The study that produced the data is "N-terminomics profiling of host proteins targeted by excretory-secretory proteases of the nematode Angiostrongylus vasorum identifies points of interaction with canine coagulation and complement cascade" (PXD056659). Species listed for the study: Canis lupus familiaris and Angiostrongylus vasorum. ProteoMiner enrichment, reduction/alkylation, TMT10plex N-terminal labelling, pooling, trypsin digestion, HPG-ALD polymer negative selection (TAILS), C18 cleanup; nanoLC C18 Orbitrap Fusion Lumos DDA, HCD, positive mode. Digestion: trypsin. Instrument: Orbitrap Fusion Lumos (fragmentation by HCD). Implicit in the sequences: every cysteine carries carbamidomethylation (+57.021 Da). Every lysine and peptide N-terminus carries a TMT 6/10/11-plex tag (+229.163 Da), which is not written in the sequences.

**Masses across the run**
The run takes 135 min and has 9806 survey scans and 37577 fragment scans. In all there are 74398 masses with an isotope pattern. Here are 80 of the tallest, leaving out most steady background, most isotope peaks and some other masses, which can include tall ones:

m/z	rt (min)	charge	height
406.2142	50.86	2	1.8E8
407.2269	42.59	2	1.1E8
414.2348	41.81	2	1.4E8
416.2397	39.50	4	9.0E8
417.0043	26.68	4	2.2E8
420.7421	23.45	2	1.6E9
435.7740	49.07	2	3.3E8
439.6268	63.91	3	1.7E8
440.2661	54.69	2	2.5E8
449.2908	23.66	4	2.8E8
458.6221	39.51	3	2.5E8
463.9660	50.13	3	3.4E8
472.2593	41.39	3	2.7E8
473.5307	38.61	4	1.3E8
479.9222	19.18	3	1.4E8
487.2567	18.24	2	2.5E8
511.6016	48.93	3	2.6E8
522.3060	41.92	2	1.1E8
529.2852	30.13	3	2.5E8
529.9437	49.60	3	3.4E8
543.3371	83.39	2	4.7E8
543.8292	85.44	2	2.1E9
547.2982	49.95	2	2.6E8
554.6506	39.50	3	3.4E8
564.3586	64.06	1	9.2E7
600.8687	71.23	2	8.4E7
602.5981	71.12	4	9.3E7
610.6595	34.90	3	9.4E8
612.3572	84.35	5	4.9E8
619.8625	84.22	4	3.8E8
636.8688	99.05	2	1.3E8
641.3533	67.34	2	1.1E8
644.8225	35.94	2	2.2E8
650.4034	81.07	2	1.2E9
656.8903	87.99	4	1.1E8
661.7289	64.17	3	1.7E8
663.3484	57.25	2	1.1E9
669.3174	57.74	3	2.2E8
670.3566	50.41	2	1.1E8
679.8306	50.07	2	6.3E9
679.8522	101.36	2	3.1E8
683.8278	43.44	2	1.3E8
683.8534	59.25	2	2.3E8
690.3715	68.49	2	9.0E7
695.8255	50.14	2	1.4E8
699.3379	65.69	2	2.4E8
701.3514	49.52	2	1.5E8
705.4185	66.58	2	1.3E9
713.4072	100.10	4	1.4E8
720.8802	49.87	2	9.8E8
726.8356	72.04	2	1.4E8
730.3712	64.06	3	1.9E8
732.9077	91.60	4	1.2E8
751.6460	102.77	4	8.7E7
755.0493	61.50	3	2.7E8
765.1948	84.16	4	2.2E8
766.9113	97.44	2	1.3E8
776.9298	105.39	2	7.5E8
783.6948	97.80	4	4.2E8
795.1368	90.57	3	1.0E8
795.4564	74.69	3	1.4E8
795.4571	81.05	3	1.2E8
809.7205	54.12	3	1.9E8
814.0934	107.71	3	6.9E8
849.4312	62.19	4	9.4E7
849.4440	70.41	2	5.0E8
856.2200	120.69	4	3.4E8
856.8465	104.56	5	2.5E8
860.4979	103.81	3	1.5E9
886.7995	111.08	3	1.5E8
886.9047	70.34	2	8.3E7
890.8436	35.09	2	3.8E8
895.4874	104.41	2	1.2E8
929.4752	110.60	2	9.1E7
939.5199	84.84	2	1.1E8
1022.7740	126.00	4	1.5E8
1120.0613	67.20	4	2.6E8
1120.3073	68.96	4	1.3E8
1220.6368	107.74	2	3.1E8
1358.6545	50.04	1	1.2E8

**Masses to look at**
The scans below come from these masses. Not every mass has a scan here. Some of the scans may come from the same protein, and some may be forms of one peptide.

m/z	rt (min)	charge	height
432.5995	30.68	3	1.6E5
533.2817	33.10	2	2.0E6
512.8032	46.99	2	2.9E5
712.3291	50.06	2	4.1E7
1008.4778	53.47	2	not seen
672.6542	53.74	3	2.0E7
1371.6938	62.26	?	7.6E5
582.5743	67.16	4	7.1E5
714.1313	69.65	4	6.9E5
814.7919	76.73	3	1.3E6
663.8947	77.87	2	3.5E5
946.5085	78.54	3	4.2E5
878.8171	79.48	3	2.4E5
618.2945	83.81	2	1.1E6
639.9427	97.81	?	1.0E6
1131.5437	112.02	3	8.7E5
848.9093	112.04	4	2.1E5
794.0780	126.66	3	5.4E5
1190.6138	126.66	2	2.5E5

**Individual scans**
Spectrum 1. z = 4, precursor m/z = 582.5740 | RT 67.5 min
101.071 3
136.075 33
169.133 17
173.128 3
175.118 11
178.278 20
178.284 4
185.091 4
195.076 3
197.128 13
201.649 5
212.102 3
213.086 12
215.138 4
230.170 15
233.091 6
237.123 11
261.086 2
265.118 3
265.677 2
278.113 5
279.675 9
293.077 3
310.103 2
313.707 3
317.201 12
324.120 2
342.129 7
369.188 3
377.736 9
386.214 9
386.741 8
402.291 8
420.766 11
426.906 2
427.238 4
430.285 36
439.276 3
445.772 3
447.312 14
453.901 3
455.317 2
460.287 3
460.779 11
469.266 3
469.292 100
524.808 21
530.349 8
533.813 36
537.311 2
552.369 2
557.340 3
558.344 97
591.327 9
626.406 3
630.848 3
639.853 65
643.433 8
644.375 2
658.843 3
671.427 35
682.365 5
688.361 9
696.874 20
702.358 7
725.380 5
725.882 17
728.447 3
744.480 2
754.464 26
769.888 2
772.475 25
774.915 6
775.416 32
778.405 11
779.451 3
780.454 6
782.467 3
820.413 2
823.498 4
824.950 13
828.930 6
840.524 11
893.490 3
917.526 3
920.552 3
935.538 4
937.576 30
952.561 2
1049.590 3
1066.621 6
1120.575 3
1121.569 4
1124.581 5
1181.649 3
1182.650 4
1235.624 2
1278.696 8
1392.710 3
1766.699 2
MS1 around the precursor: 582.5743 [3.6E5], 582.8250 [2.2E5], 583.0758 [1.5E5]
Candidates, best first: {"SIQITYNPDEPPKPNR": 0.99}
Source protein: Fibrinogen gamma chain (FGG, A0A8P0TNR1, Canis lupus)
Ions assigned:
101.071 → immonium Q
136.075 → immonium Y
175.118 → y1+
185.091 → int PD-CO
197.128 → int IT-H2O
212.102 → int NP
213.086 → int PD
215.138 → int IT
230.170 → cleaved tag
237.123 → int TY-CO
265.118 → int TY
278.113 → int YN
317.201 → b1+
324.120 → int PDE-H2O
342.129 → int PDE
369.188 → y3-NH3+
386.214 → y3+
402.291 → a2+
420.766 → y5++
426.906 → y9+++
427.238 → y9+++ isotope
430.285 → b2+
455.317 → int PK
460.779 → y6-NH3++
469.292 → y6++
524.808 → y7-H2O++
530.349 → a3+
533.813 → y7++
552.369 → int PPK
558.344 → b3+
591.327 → y8++
630.848 → y9-H2O++
639.853 → y9++
643.433 → a4+
671.427 → b4+
688.361 → y10-NH3++
696.874 → y10++
744.480 → a5+
754.464 → b5-H2O+
769.888 → y11-NH3++
772.475 → b5+
778.405 → y11++
820.413 → y12-NH3++
823.498 → y5-NH3+
828.930 → y12++
840.524 → y5+
893.490 → int PDEPPK
917.526 → b6-H2O+
920.552 → y6-NH3+
935.538 → b6+
937.576 → y6+
1049.590 → b7+
1066.621 → y7+
1181.649 → y8+
1182.650 → y8+ isotope
1278.696 → y9+

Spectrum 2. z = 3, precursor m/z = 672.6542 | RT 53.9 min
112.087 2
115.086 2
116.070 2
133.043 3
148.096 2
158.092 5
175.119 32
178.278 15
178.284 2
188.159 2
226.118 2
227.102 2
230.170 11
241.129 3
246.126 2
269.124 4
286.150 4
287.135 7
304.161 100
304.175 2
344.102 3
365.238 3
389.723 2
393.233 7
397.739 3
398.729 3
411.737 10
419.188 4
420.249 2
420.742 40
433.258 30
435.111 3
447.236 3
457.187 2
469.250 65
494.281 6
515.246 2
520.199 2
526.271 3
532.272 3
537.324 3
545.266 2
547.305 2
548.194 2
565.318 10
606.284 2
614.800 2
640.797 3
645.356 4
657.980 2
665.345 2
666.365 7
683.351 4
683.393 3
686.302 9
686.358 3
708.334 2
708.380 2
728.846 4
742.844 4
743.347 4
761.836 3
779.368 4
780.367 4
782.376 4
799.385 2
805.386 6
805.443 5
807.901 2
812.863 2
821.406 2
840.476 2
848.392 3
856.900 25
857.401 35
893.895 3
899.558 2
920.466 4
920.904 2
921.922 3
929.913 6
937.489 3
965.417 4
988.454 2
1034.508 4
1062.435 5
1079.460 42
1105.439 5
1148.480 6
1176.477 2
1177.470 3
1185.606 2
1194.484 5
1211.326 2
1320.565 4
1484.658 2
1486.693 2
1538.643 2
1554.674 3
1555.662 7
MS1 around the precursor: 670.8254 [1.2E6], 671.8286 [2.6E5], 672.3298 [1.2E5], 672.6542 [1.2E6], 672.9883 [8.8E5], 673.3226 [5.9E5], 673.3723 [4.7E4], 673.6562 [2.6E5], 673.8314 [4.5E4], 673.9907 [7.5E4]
Candidates, best first: {"YTATRDNCCILDER": 0.99}
Source protein: Fibrinogen gamma chain (FGG, A0A8P0TNR1, Canis lupus)
Ions assigned:
112.087 → immonium R-NH3
133.043 → immonium C(cam)
158.092 → y1-NH3+
175.119 → y1+
230.170 → cleaved tag
286.150 → y2-H2O+
287.135 → y2-NH3+
304.161 → y2+
365.238 → a1+
393.233 → b1+
411.737 → b5++
419.188 → y3+
435.111 → int NCC
469.250 → b6++
494.281 → b2+
515.246 → y4-NH3+
526.271 → b7++
532.272 → y4+
537.324 → a3+
547.305 → b3-H2O+
548.194 → int NCCI
565.318 → b3+
606.284 → b8++
645.356 → y5+
666.365 → b4+
686.302 → b9++
742.844 → b10++
743.347 → b10++ isotope
761.836 → y12++
799.385 → b11++
805.386 → y6+
805.443 → b5-NH3+
848.392 → b12-NH3++
856.900 → b12++
857.401 → b12++ isotope
920.466 → b6-NH3+
937.489 → b6+
965.417 → y7+
1034.508 → b7-NH3+
1062.435 → y8-NH3+
1079.460 → y8+
1176.477 → y9-H2O+
1177.470 → y9-NH3+
1194.484 → y9+

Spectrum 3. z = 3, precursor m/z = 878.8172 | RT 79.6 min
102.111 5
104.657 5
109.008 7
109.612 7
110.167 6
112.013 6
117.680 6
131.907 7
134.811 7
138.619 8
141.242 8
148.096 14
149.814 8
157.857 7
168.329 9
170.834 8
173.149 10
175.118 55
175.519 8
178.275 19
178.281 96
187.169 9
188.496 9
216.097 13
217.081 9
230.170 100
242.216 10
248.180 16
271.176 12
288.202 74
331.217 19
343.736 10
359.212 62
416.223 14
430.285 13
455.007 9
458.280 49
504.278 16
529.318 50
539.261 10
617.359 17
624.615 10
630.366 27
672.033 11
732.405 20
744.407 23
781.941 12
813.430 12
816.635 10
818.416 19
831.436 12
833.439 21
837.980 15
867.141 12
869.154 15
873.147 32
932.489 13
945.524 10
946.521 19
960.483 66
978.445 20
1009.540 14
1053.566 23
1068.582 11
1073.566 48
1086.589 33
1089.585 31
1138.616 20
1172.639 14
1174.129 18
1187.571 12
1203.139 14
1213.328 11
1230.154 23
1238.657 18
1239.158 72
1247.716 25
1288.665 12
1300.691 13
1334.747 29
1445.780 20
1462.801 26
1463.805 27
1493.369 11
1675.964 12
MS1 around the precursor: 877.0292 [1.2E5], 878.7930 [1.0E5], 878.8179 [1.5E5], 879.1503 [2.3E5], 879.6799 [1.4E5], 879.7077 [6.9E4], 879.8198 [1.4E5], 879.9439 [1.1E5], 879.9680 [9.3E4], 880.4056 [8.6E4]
Candidates, best first: {"EVATNSELVQSGKSEISELR": 0.99}
Source protein: Keratin, type I cytoskeletal 14 (KRT15, A0A8C0S817, Canis lupus) (or a close relative)
Ions assigned:
175.118 → y1+
216.097 → int TN
217.081 → int SE
230.170 → cleaved tag
271.176 → y2-NH3+
288.202 → y2+
331.217 → a1+
359.212 → b1+
430.285 → a2+
458.280 → b2+
504.278 → y4+
529.318 → b3+
617.359 → y5+
630.366 → b4+
744.407 → b5+
813.430 → b6-H2O+
831.436 → b6+
833.439 → y7+
837.980 → y13++
873.147 → precursor-NH3+++
932.489 → a7+
960.483 → b7+
1009.540 → b15++
1053.566 → y17++
1073.566 → b8+
1138.616 → y19++
1172.639 → b9+
1174.129 → b18++
1247.716 → y9+
1300.691 → b10+
1334.747 → y10+
1445.780 → y11-NH3+
1462.801 → y11+
1463.805 → y11+ isotope

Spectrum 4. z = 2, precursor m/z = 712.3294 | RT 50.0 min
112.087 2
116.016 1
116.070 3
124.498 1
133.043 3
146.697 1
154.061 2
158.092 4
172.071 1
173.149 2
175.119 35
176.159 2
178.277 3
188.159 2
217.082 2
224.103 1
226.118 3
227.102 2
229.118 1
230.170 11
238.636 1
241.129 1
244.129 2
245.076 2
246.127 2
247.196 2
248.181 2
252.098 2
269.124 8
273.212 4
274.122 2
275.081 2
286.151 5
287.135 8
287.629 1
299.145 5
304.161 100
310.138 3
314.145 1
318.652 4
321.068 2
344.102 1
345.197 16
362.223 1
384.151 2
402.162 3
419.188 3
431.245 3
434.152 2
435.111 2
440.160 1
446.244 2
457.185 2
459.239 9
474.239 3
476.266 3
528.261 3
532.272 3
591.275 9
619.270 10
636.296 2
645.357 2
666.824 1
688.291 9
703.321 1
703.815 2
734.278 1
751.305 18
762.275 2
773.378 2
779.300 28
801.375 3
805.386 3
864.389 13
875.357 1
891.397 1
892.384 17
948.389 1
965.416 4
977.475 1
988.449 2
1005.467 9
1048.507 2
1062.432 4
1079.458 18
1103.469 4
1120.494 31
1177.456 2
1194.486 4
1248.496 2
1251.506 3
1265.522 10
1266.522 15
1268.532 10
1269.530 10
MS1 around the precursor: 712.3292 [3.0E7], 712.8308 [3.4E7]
Relative to scan 2, this peptide measures about 592.30 Da lighter. The peaks in common include scan 2's y1+, y2+, y3+, y4+, y5+, y6+, y7+ and y8+. Shifted by that mass: that scan's b6+ to 345.197 (b1+ here).
Candidates, best first: {"DNCCILDER": 0.99}
Source protein: Fibrinogen gamma chain (FGG, A0A8P0TNR1, Canis lupus)
Ions assigned:
112.087 → immonium R-NH3
133.043 → immonium C(cam)
158.092 → y1-NH3+
175.119 → y1+
217.082 → int DE-CO
229.118 → int LD
230.170 → cleaved tag
245.076 → int DE
246.127 → int CI-CO
274.122 → int CI
275.081 → int NC
286.151 → y2-H2O+
287.135 → y2-NH3+
304.161 → y2+
321.068 → int CC
345.197 → b1+
402.162 → y3-NH3+
419.188 → y3+
431.245 → a2+
434.152 → int CCI
435.111 → int NCC
459.239 → b2+
532.272 → y4+
591.275 → a3+
619.270 → b3+
645.357 → y5+
703.321 → precursor-H2O++
703.815 → precursor-NH3++
751.305 → a4+
762.275 → b4-NH3+
779.300 → b4+
805.386 → y6+
864.389 → a5+
875.357 → b5-NH3+
892.384 → b5+
948.389 → y7-NH3+
965.416 → y7+
977.475 → a6+
988.449 → b6-NH3+
1005.467 → b6+
1062.432 → y8-NH3+
1079.458 → y8+
1103.469 → b7-NH3+
1120.494 → b7+

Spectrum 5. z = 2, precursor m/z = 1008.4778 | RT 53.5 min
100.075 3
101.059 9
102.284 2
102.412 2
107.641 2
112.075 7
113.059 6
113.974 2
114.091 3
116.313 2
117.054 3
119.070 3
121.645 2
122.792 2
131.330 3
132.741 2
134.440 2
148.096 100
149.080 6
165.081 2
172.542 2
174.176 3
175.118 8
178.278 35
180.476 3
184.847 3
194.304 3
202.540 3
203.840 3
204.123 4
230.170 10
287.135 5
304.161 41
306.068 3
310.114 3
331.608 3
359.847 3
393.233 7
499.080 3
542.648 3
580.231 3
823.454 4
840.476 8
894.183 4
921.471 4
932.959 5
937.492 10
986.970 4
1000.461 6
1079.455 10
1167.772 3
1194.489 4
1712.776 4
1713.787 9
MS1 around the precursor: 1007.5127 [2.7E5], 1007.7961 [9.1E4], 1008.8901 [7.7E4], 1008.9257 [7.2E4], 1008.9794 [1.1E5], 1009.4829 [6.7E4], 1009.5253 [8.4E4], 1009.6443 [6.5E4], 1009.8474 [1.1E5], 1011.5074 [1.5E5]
The same neutral mass as scan 2, at another charge and at about the same time. Recurring here: that scan's b1+, b6+, y1+, y2+, y8+ and y9+.
Candidates, best first: {"YTATRDNCCILDER": 0.80, "anything else": 0.20}
Source protein: Fibrinogen gamma chain (FGG, A0A8P0TNR1, Canis lupus), if the peptide is right
Ions assigned:
175.118 → y1+
230.170 → cleaved tag
287.135 → y2-NH3+
304.161 → y2+
393.233 → b1+
937.492 → b6+
1079.455 → y8+
1194.489 → y9+
1712.776 → b12+

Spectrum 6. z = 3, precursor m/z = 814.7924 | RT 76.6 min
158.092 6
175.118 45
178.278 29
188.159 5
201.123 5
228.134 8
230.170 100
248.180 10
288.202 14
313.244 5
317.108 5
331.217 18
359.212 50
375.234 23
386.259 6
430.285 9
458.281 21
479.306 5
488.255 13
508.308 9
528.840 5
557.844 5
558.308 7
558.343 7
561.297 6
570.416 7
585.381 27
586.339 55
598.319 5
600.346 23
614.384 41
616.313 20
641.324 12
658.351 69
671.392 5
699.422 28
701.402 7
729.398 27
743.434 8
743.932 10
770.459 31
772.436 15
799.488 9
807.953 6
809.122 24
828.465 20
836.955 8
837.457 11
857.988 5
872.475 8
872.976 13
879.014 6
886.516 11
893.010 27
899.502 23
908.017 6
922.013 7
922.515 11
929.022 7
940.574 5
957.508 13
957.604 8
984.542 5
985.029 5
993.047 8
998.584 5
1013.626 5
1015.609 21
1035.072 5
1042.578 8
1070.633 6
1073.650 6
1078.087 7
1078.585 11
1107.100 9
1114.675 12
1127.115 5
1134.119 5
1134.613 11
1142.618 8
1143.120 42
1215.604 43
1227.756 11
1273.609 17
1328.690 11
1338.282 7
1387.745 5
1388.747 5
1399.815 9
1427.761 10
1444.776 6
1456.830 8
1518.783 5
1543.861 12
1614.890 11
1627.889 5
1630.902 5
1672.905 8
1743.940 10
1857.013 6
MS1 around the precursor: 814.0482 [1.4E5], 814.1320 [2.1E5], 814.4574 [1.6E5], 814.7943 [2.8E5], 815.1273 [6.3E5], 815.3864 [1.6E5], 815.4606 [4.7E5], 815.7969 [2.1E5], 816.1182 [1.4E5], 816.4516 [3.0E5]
Candidates, best first: {"EVQLEESGGDLVKPAGSLR": 0.75, "anything else": 0.25}
Ions assigned:
158.092 → y1-NH3+
175.118 → y1+
230.170 → cleaved tag
288.202 → y2+
317.108 → int SGGD
331.217 → a1+
359.212 → b1+
375.234 → y3+
430.285 → a2+
458.281 → b2+
479.306 → y7++
528.840 → y8++
558.343 → a3+
570.416 → int LVK
585.381 → y9++
586.339 → b3+
600.346 → y6+
699.422 → b4+
743.434 → y13++
743.932 → y13++ isotope
807.953 → y14++
809.122 → precursor-NH3+++
828.465 → b5+
872.475 → y15++
872.976 → y15++ isotope
922.013 → b13++
922.515 → b13++ isotope
929.022 → y16++
940.574 → y7-NH3+
957.508 → b6+
957.604 → y7+
993.047 → y17++
1042.578 → y18++
1078.087 → b17++
1078.585 → b17++ isotope
1273.609 → b10+
1614.890 → y14+
1743.940 → y15+
1857.013 → y16+

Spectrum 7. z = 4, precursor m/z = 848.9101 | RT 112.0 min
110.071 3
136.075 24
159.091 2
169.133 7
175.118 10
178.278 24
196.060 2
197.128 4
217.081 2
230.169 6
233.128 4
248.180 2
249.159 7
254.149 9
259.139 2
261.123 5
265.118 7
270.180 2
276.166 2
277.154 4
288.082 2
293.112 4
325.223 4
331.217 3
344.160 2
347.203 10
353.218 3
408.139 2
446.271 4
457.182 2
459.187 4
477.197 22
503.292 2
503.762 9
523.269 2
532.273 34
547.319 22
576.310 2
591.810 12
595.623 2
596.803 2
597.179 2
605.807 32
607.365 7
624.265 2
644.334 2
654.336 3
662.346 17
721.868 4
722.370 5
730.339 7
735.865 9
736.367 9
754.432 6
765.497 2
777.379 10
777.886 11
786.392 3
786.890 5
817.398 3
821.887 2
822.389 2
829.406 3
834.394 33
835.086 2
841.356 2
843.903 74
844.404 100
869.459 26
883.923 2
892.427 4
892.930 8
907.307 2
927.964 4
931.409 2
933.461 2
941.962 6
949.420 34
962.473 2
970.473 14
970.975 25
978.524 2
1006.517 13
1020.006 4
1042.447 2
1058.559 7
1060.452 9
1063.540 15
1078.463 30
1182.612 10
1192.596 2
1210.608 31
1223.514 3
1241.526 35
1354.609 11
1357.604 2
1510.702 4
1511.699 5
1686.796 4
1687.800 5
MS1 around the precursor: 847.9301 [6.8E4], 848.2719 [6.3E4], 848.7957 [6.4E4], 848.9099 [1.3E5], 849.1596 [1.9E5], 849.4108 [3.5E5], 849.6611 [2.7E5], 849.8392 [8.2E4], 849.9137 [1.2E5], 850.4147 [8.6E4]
Candidates, best first: {"TYIFDHGFPYTDPVGVLYEDGDDTVATR": 0.99}
Source protein: Phosphatidylcholine-sterol acyltransferase (SLC12A4, A0A8C0SJ23, Canis lupus)
Ions assigned:
110.071 → immonium H
136.075 → immonium Y
169.133 → int PV-CO
175.118 → y1+
197.128 → int PV
217.081 → int TD
230.169 → cleaved tag
233.128 → int PY-CO
249.159 → int YI-CO
254.149 → int PVG
259.139 → y2-NH3+
261.123 → int PY
265.118 → int YT
270.180 → int GVL
276.166 → y2+
277.154 → int YI
288.082 → int DGD
293.112 → int YE
331.217 → b1+
347.203 → y3+
353.218 → int PVGV
408.139 → int YED
446.271 → y4+
457.182 → int FDHG
477.197 → int PYTD
503.762 → b6++
523.269 → b7-H2O++
532.273 → b7++
547.319 → y5+
596.803 → b8-H2O++
605.807 → b8++
607.365 → b3+
644.334 → y6-H2O+
654.336 → b9++
662.346 → y6+
735.865 → b10++
736.367 → b10++ isotope
754.432 → b4+
777.379 → y7+
786.392 → b11++
786.890 → b11++ isotope
834.394 → y8+
843.903 → b12++
844.404 → precursor-H2O++++
869.459 → b5+
892.427 → b13++
931.409 → y9-H2O+
941.962 → b14++
949.420 → y9+
970.473 → b15++
970.975 → b15++ isotope
978.524 → a6+
1006.517 → b6+
1020.006 → b16++
1060.452 → y10-H2O+
1063.540 → b7+
1078.463 → y10+
1182.612 → a8+
1192.596 → b8-H2O+
1210.608 → b8+
1223.514 → y11-H2O+
1241.526 → y11+
1354.609 → y12+
1510.702 → y14+
1511.699 → y14+ isotope
1686.796 → b12+
1687.800 → b12+ isotope

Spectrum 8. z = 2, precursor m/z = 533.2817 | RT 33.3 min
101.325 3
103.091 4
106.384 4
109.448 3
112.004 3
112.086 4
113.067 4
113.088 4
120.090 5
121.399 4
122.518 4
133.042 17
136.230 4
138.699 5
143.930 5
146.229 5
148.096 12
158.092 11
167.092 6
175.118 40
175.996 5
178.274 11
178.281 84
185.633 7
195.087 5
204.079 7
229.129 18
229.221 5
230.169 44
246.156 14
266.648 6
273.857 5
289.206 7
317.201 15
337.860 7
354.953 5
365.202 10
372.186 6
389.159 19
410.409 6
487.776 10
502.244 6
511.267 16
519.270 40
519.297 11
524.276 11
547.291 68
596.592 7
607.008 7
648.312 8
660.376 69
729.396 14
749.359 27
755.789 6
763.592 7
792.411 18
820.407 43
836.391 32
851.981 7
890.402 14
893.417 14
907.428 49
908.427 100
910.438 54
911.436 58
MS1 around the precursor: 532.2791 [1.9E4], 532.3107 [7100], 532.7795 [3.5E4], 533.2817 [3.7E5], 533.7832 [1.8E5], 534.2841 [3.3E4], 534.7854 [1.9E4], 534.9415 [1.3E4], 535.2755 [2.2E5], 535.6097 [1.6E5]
Candidates, best first: {"STELCAR": 0.99}
Source protein: Phosphatidylcholine-sterol acyltransferase (SLC12A4, A0A8C0SJ23, Canis lupus)
Ions assigned:
112.086 → immonium R-NH3
133.042 → immonium C(cam)
158.092 → y1-NH3+
175.118 → y1+
229.129 → y2-NH3+
230.169 → cleaved tag
246.156 → y2+
289.206 → a1+
317.201 → b1+
389.159 → y3-NH3+
502.244 → y4-NH3+
519.270 → y4+
519.297 → a3+
524.276 → precursor-H2O++
547.291 → b3+
648.312 → y5+
660.376 → b4+
749.359 → y6+
792.411 → a5+
820.407 → b5+

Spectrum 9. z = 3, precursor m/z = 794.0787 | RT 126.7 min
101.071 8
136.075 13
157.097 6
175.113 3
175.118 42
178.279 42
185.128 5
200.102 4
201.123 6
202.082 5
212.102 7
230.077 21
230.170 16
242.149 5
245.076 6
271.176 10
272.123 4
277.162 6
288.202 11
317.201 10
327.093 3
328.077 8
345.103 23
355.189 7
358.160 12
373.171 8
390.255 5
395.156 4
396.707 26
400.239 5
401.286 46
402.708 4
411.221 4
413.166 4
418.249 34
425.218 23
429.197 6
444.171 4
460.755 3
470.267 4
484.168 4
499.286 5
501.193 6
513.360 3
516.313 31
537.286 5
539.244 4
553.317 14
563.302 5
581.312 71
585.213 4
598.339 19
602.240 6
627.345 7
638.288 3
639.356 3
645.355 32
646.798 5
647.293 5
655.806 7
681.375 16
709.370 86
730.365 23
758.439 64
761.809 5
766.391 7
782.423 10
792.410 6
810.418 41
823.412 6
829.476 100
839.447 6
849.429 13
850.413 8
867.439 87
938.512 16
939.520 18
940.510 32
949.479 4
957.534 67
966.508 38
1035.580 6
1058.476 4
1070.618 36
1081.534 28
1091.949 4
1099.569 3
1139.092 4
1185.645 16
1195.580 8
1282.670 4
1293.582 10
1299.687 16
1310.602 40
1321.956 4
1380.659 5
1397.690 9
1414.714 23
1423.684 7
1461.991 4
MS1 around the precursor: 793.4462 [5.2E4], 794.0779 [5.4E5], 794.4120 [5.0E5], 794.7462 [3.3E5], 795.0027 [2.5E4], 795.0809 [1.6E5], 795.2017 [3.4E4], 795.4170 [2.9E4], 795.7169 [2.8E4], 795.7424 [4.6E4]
Candidates, best first: {"STYQTGVDNDLQALEDLLR": 0.99}
Source protein: Fibrinogen gamma chain (FGG, A0A8P0TNR1, Canis lupus)
Ions assigned:
101.071 → immonium Q
136.075 → immonium Y
157.097 → int GV
175.118 → y1+
185.128 → int AL
200.102 → int QA
202.082 → int DN-CO
230.077 → int DN
230.170 → cleaved tag
242.149 → int LQ
245.076 → int ED
271.176 → y2-NH3+
272.123 → int GVD
288.202 → y2+
317.201 → b1+
345.103 → int DND
358.160 → int LED
373.171 → int TGVD
390.255 → a2+
400.239 → b2-H2O+
401.286 → y3+
418.249 → b2+
429.197 → int ALED
444.171 → int VDND
470.267 → y8-H2O++
499.286 → y4-NH3+
516.313 → y4+
553.317 → a3+
563.302 → b3-H2O+
581.312 → b3+
627.345 → y5-H2O+
645.355 → y5+
681.375 → a4+
709.370 → b4+
758.439 → y6+
782.423 → a5+
792.410 → b5-H2O+
810.418 → b5+
829.476 → y7+
839.447 → a6+
849.429 → b6-H2O+
850.413 → b6-NH3+
867.439 → b6+
938.512 → a7+
939.520 → y8-H2O+
940.510 → y8-NH3+
949.479 → b7-NH3+
957.534 → y8+
966.508 → b7+
1070.618 → y9+
1081.534 → b8+
1185.645 → y10+
1195.580 → b9+
1282.670 → y11-NH3+
1293.582 → b10-NH3+
1299.687 → y11+
1310.602 → b10+
1397.690 → y12-NH3+
1414.714 → y12+
1423.684 → b11+

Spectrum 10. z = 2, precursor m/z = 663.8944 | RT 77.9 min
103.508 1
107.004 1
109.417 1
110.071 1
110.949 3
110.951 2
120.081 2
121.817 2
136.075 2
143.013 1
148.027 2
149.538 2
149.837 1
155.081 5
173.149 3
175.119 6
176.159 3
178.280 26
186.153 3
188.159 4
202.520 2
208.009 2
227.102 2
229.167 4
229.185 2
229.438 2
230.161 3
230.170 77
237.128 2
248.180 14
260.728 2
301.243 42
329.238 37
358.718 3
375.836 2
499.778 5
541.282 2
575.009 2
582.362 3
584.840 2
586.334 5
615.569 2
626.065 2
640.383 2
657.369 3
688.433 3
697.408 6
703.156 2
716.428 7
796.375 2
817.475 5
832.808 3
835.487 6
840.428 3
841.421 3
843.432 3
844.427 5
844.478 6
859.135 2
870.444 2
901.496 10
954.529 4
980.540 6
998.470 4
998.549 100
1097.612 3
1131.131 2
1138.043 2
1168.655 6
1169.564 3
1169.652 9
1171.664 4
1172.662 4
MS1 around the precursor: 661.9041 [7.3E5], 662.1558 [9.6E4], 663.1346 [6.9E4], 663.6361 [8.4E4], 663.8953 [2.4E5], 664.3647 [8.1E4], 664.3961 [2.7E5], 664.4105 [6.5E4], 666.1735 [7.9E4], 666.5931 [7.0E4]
Candidates, best first: {"VPGFGKTY": 0.98}
Source protein: Phosphatidylcholine-sterol acyltransferase (SLC12A4, A0A8C0SJ23, Canis lupus)
Ions assigned:
120.081 → immonium F
136.075 → immonium Y
155.081 → int PG
230.170 → cleaved tag
301.243 → a1+
329.238 → b1+
499.778 → y7++
640.383 → y3+
697.408 → y4+
716.428 → int PGFGK
817.475 → int PGFGKT
844.478 → y5+
901.496 → y6+
980.540 → y7-H2O+
998.549 → y7+

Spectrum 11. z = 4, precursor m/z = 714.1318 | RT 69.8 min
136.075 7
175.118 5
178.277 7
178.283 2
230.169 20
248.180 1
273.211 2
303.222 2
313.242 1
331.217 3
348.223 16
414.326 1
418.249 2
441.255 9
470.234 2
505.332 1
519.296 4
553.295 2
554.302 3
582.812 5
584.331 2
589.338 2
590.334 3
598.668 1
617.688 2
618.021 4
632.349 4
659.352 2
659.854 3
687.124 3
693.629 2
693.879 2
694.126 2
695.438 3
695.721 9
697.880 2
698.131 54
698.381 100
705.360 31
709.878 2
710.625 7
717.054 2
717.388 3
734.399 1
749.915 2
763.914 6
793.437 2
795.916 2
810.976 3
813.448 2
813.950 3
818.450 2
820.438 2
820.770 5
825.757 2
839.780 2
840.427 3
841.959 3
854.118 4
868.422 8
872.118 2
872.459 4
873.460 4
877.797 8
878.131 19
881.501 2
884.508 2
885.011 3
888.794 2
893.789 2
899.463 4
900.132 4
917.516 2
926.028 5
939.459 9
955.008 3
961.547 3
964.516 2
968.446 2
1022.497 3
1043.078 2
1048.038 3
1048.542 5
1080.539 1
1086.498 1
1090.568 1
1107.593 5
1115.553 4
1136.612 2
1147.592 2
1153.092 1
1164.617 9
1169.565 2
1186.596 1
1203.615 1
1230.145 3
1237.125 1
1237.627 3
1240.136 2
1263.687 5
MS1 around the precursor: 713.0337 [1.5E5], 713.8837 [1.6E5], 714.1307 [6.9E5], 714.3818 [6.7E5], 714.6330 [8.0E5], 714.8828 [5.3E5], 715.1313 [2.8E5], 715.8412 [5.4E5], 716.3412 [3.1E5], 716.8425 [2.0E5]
Candidates, best first: {"TSTADYAM[Oxidation]FKVGPEADKYR": 0.99}
Source protein: Fibrinogen gamma chain (FGG, A0A8P0TNR1, Canis lupus)
Ions assigned:
136.075 → immonium Y
175.118 → y1+
230.169 → cleaved tag
303.222 → a1+
331.217 → b1+
348.223 → y3++
418.249 → b2+
441.255 → y5++
519.296 → b3+
554.302 → y7++
582.812 → y8++
590.334 → b4+
632.349 → y9++
695.438 → y3+
698.131 → precursor-CH4SO++++
698.381 → precursor-CH4SO++++ isotope
705.360 → b5+
709.878 → precursor-NH3++++
717.054 → y14+++
717.388 → y14+++ isotope
793.437 → y4-NH3+
795.916 → b10++
810.976 → y10++
840.427 → a6+
868.422 → b6+
881.501 → y5+
884.508 → y11++
885.011 → y11++ isotope
939.459 → b7+
1022.497 → b8-CH4SO+
1086.498 → b8+
1090.568 → y7-NH3+
1107.593 → y7+
1147.592 → y8-NH3+
1164.617 → y8+
1169.565 → b9-CH4SO+
1263.687 → y9+

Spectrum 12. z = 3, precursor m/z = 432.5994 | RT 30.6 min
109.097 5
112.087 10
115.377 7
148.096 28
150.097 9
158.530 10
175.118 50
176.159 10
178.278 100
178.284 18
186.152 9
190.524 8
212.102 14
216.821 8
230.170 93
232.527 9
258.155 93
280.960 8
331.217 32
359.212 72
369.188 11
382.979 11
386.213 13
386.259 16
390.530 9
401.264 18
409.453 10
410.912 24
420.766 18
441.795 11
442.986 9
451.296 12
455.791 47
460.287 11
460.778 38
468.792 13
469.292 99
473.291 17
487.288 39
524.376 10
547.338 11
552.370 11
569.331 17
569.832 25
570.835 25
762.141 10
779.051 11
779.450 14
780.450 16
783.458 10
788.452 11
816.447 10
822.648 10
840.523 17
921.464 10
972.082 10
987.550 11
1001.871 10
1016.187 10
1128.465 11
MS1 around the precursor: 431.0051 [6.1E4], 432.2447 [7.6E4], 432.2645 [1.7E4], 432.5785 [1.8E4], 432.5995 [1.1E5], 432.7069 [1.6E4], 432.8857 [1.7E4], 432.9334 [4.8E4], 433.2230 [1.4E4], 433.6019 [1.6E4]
Compared with scan 1, the neutral mass is about 1031.49 Da lighter. Shared peaks include scan 1's y1+, y3+, y5+, y5++ and y6++.
Candidates, best first: {"EPPKPNR": 0.90}
Source protein: Fibrinogen gamma chain (FGG, A0A8P0TNR1, Canis lupus)
Ions assigned:
112.087 → immonium R-NH3
175.118 → y1+
230.170 → cleaved tag
331.217 → a1+
359.212 → b1+
369.188 → y3-NH3+
386.213 → y3+
420.766 → y5++
455.791 → b4++
460.778 → y6-NH3++
469.292 → y6++
552.370 → int PPK
840.523 → y5+

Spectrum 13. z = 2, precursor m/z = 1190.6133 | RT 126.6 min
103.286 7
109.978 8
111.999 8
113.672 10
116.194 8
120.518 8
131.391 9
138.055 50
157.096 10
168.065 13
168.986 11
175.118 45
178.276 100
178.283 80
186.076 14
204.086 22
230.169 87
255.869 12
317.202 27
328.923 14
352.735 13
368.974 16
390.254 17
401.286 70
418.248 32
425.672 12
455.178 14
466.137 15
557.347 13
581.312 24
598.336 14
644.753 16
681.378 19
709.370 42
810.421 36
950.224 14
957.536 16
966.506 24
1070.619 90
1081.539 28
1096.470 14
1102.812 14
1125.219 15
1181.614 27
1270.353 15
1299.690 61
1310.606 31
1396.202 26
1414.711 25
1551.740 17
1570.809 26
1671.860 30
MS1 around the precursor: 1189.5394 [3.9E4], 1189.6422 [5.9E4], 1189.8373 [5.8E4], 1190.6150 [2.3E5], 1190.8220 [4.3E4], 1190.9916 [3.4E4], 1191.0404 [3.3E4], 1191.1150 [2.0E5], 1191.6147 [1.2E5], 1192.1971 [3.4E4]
The same neutral mass as scan 9, at another charge and at about the same time. Recurring here: scan 9's b8+, b10+, y1+, y3+, y8+, y9+, y11+ and y12+.
Candidates, best first: {"STYQTGVDNDLQALEDLLR": 0.99}
Source protein: Fibrinogen gamma chain (FGG, A0A8P0TNR1, Canis lupus)
Ions assigned:
157.096 → int GV
175.118 → y1+
230.169 → cleaved tag
317.202 → b1+
390.254 → a2+
401.286 → y3+
418.248 → b2+
581.312 → b3+
681.378 → a4+
709.370 → b4+
810.421 → b5+
957.536 → y8+
966.506 → b7+
1070.619 → y9+
1081.539 → b8+
1181.614 → precursor-H2O++
1299.690 → y11+
1310.606 → b10+
1414.711 → y12+
1551.740 → b12+
1570.809 → y14+
1671.860 → y15+

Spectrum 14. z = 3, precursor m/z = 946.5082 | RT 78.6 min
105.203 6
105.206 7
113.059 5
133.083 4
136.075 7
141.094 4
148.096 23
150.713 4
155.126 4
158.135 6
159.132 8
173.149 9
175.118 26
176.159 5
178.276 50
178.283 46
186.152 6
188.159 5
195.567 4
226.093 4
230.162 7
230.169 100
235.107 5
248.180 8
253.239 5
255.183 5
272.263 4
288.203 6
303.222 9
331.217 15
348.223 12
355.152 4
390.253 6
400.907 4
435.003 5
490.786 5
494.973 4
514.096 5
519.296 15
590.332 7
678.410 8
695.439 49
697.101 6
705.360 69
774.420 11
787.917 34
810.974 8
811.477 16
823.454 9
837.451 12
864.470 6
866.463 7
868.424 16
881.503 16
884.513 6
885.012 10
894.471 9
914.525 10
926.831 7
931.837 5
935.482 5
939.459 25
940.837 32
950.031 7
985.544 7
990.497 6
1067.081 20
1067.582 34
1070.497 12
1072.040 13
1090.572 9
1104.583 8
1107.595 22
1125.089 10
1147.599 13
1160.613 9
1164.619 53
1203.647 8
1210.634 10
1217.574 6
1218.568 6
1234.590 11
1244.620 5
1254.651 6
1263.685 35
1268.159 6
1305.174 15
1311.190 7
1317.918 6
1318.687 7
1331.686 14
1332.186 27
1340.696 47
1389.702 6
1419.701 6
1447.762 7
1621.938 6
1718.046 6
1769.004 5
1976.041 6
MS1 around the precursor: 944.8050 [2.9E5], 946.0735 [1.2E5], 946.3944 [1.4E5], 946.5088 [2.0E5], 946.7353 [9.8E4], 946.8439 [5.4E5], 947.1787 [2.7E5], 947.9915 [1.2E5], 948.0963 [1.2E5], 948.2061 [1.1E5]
Against scan 11, the neutral mass is about 16.00 Da lighter. The peaks in common include scan 11's y3+, y3++, y5+, y7+, y8+, y9+, y10++ and y11++. Moved by the same mass, divided by the ion's charge: scan 11's b8+ to 1070.497, b10++ to 787.917.
Candidates, best first: {"TSTADYAMFKVGPEADKYR": 0.99}
Source protein: Fibrinogen gamma chain (FGG, A0A8P0TNR1, Canis lupus)
Ions assigned:
136.075 → immonium Y
175.118 → y1+
230.169 → cleaved tag
235.107 → int YA
303.222 → a1+
331.217 → b1+
348.223 → y3++
390.253 → a2+
519.296 → b3+
590.332 → b4+
678.410 → y3-NH3+
695.439 → y3+
705.360 → b5+
787.917 → b10++
810.974 → y10++
837.451 → b11++
864.470 → y5-NH3+
868.424 → b6+
881.503 → y5+
884.513 → y11++
885.012 → y11++ isotope
939.459 → b7+
940.837 → precursor-NH3+++
950.031 → y12++
985.544 → y13++
1067.081 → y14++
1067.582 → y14++ isotope
1070.497 → b8+
1072.040 → b16++
1090.572 → y7-NH3+
1107.595 → y7+
1147.599 → y8-NH3+
1164.619 → y8+
1210.634 → y17++
1217.574 → b9+
1218.568 → b9+ isotope
1263.685 → y9+

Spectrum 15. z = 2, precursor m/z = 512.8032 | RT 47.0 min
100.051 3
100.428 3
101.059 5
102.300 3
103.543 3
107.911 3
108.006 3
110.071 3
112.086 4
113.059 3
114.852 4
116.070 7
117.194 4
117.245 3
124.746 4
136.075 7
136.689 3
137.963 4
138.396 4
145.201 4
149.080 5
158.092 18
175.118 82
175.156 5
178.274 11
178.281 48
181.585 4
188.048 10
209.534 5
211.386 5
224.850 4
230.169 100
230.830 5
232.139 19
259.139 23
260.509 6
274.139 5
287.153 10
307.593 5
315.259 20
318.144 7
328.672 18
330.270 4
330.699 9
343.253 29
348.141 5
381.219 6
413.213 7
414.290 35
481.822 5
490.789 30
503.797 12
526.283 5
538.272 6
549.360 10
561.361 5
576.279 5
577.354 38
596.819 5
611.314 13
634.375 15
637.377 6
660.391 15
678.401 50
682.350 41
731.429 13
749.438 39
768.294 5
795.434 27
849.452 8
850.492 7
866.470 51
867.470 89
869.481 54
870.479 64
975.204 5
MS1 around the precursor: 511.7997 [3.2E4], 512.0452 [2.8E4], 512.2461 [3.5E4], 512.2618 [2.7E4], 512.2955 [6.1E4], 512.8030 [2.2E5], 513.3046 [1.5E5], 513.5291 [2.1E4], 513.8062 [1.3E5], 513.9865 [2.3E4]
Candidates, best first: {"LAYTATR": 0.98}
Source protein: Fibrinogen gamma chain (FGG, A0A8P0TNR1, Canis lupus)
Ions assigned:
112.086 → immonium R-NH3
136.075 → immonium Y
158.092 → y1-NH3+
175.118 → y1+
230.169 → cleaved tag
259.139 → y2-NH3+
274.139 → int TAT
315.259 → a1+
343.253 → b1+
414.290 → b2+
503.797 → precursor-H2O++
549.360 → a3+
577.354 → b3+
611.314 → y5+
660.391 → b4-H2O+
678.401 → b4+
682.350 → y6+
731.429 → b5-H2O+
749.438 → b5+
850.492 → b6+

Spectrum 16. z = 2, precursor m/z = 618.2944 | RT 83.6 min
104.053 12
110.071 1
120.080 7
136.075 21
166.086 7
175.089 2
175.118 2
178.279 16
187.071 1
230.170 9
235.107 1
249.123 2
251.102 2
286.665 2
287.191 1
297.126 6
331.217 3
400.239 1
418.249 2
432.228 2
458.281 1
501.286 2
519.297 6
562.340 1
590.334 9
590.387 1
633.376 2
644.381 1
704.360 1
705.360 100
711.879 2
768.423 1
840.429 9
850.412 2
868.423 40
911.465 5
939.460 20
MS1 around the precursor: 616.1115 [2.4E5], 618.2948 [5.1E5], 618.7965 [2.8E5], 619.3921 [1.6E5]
Compared with scan 14, the neutral mass is about 1601.93 Da lighter. Shared peaks include scan 14's b1+, b3+, b4+, b5+, b6+ and b7+.
Candidates, best first: {"TSTADYAMF": 0.99}
Source protein: Fibrinogen gamma chain (FGG, A0A8P0TNR1, Canis lupus)
Ions assigned:
104.053 → immonium M
120.080 → immonium F
136.075 → immonium Y
166.086 → y1+
187.071 → int AD
230.170 → cleaved tag
235.107 → int YA
297.126 → y2+
331.217 → b1+
400.239 → b2-H2O+
418.249 → b2+
501.286 → b3-H2O+
519.297 → b3+
562.340 → a4+
590.334 → b4+
705.360 → b5+
840.429 → a6+
850.412 → b6-H2O+
868.423 → b6+
911.465 → a7+
939.460 → b7+

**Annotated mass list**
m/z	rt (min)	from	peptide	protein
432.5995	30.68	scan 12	EPPKPNR	FGG
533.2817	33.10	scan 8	STELCAR	SLC12A4
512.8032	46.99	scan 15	LAYTATR	FGG
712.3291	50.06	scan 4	DNCCILDER	FGG
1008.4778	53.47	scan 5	YTATRDNCCILDER (uncertain)	FGG, if the peptide is right
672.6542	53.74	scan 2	YTATRDNCCILDER	FGG
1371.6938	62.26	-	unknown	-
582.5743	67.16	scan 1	SIQITYNPDEPPKPNR	FGG
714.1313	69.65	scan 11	TSTADYAM[Oxidation]FKVGPEADKYR	FGG
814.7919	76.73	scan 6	EVQLEESGGDLVKPAGSLR (uncertain)	-
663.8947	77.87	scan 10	VPGFGKTY	SLC12A4
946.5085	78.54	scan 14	TSTADYAMFKVGPEADKYR	FGG
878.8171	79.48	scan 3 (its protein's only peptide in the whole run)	EVATNSELVQSGKSEISELR	KRT15 (or a close relative) (rests on one peptide)
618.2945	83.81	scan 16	TSTADYAMF	FGG
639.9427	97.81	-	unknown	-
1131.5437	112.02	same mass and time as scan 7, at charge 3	TYIFDHGFPYTDPVGVLYEDGDDTVATR	SLC12A4
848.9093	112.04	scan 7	TYIFDHGFPYTDPVGVLYEDGDDTVATR	SLC12A4
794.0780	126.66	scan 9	STYQTGVDNDLQALEDLLR	FGG
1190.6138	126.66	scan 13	STYQTGVDNDLQALEDLLR	FGG

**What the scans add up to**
- Scans 1, 2, 4, 9, 11, 12, 13, 14, 15 and 16: 8 peptides of Fibrinogen gamma chain (FGG, A0A8P0TNR1, Canis lupus). These scans cover residues 25-40, 56-74, 89-104 and 283-301 of its 445 residues. Scan 5 may belong here too.
- Scans 7, 8 and 10: 3 peptides of Phosphatidylcholine-sterol acyltransferase (SLC12A4, A0A8C0SJ23, Canis lupus). These scans cover residues 1182-1189 and 1406-1440 of its 1498 residues.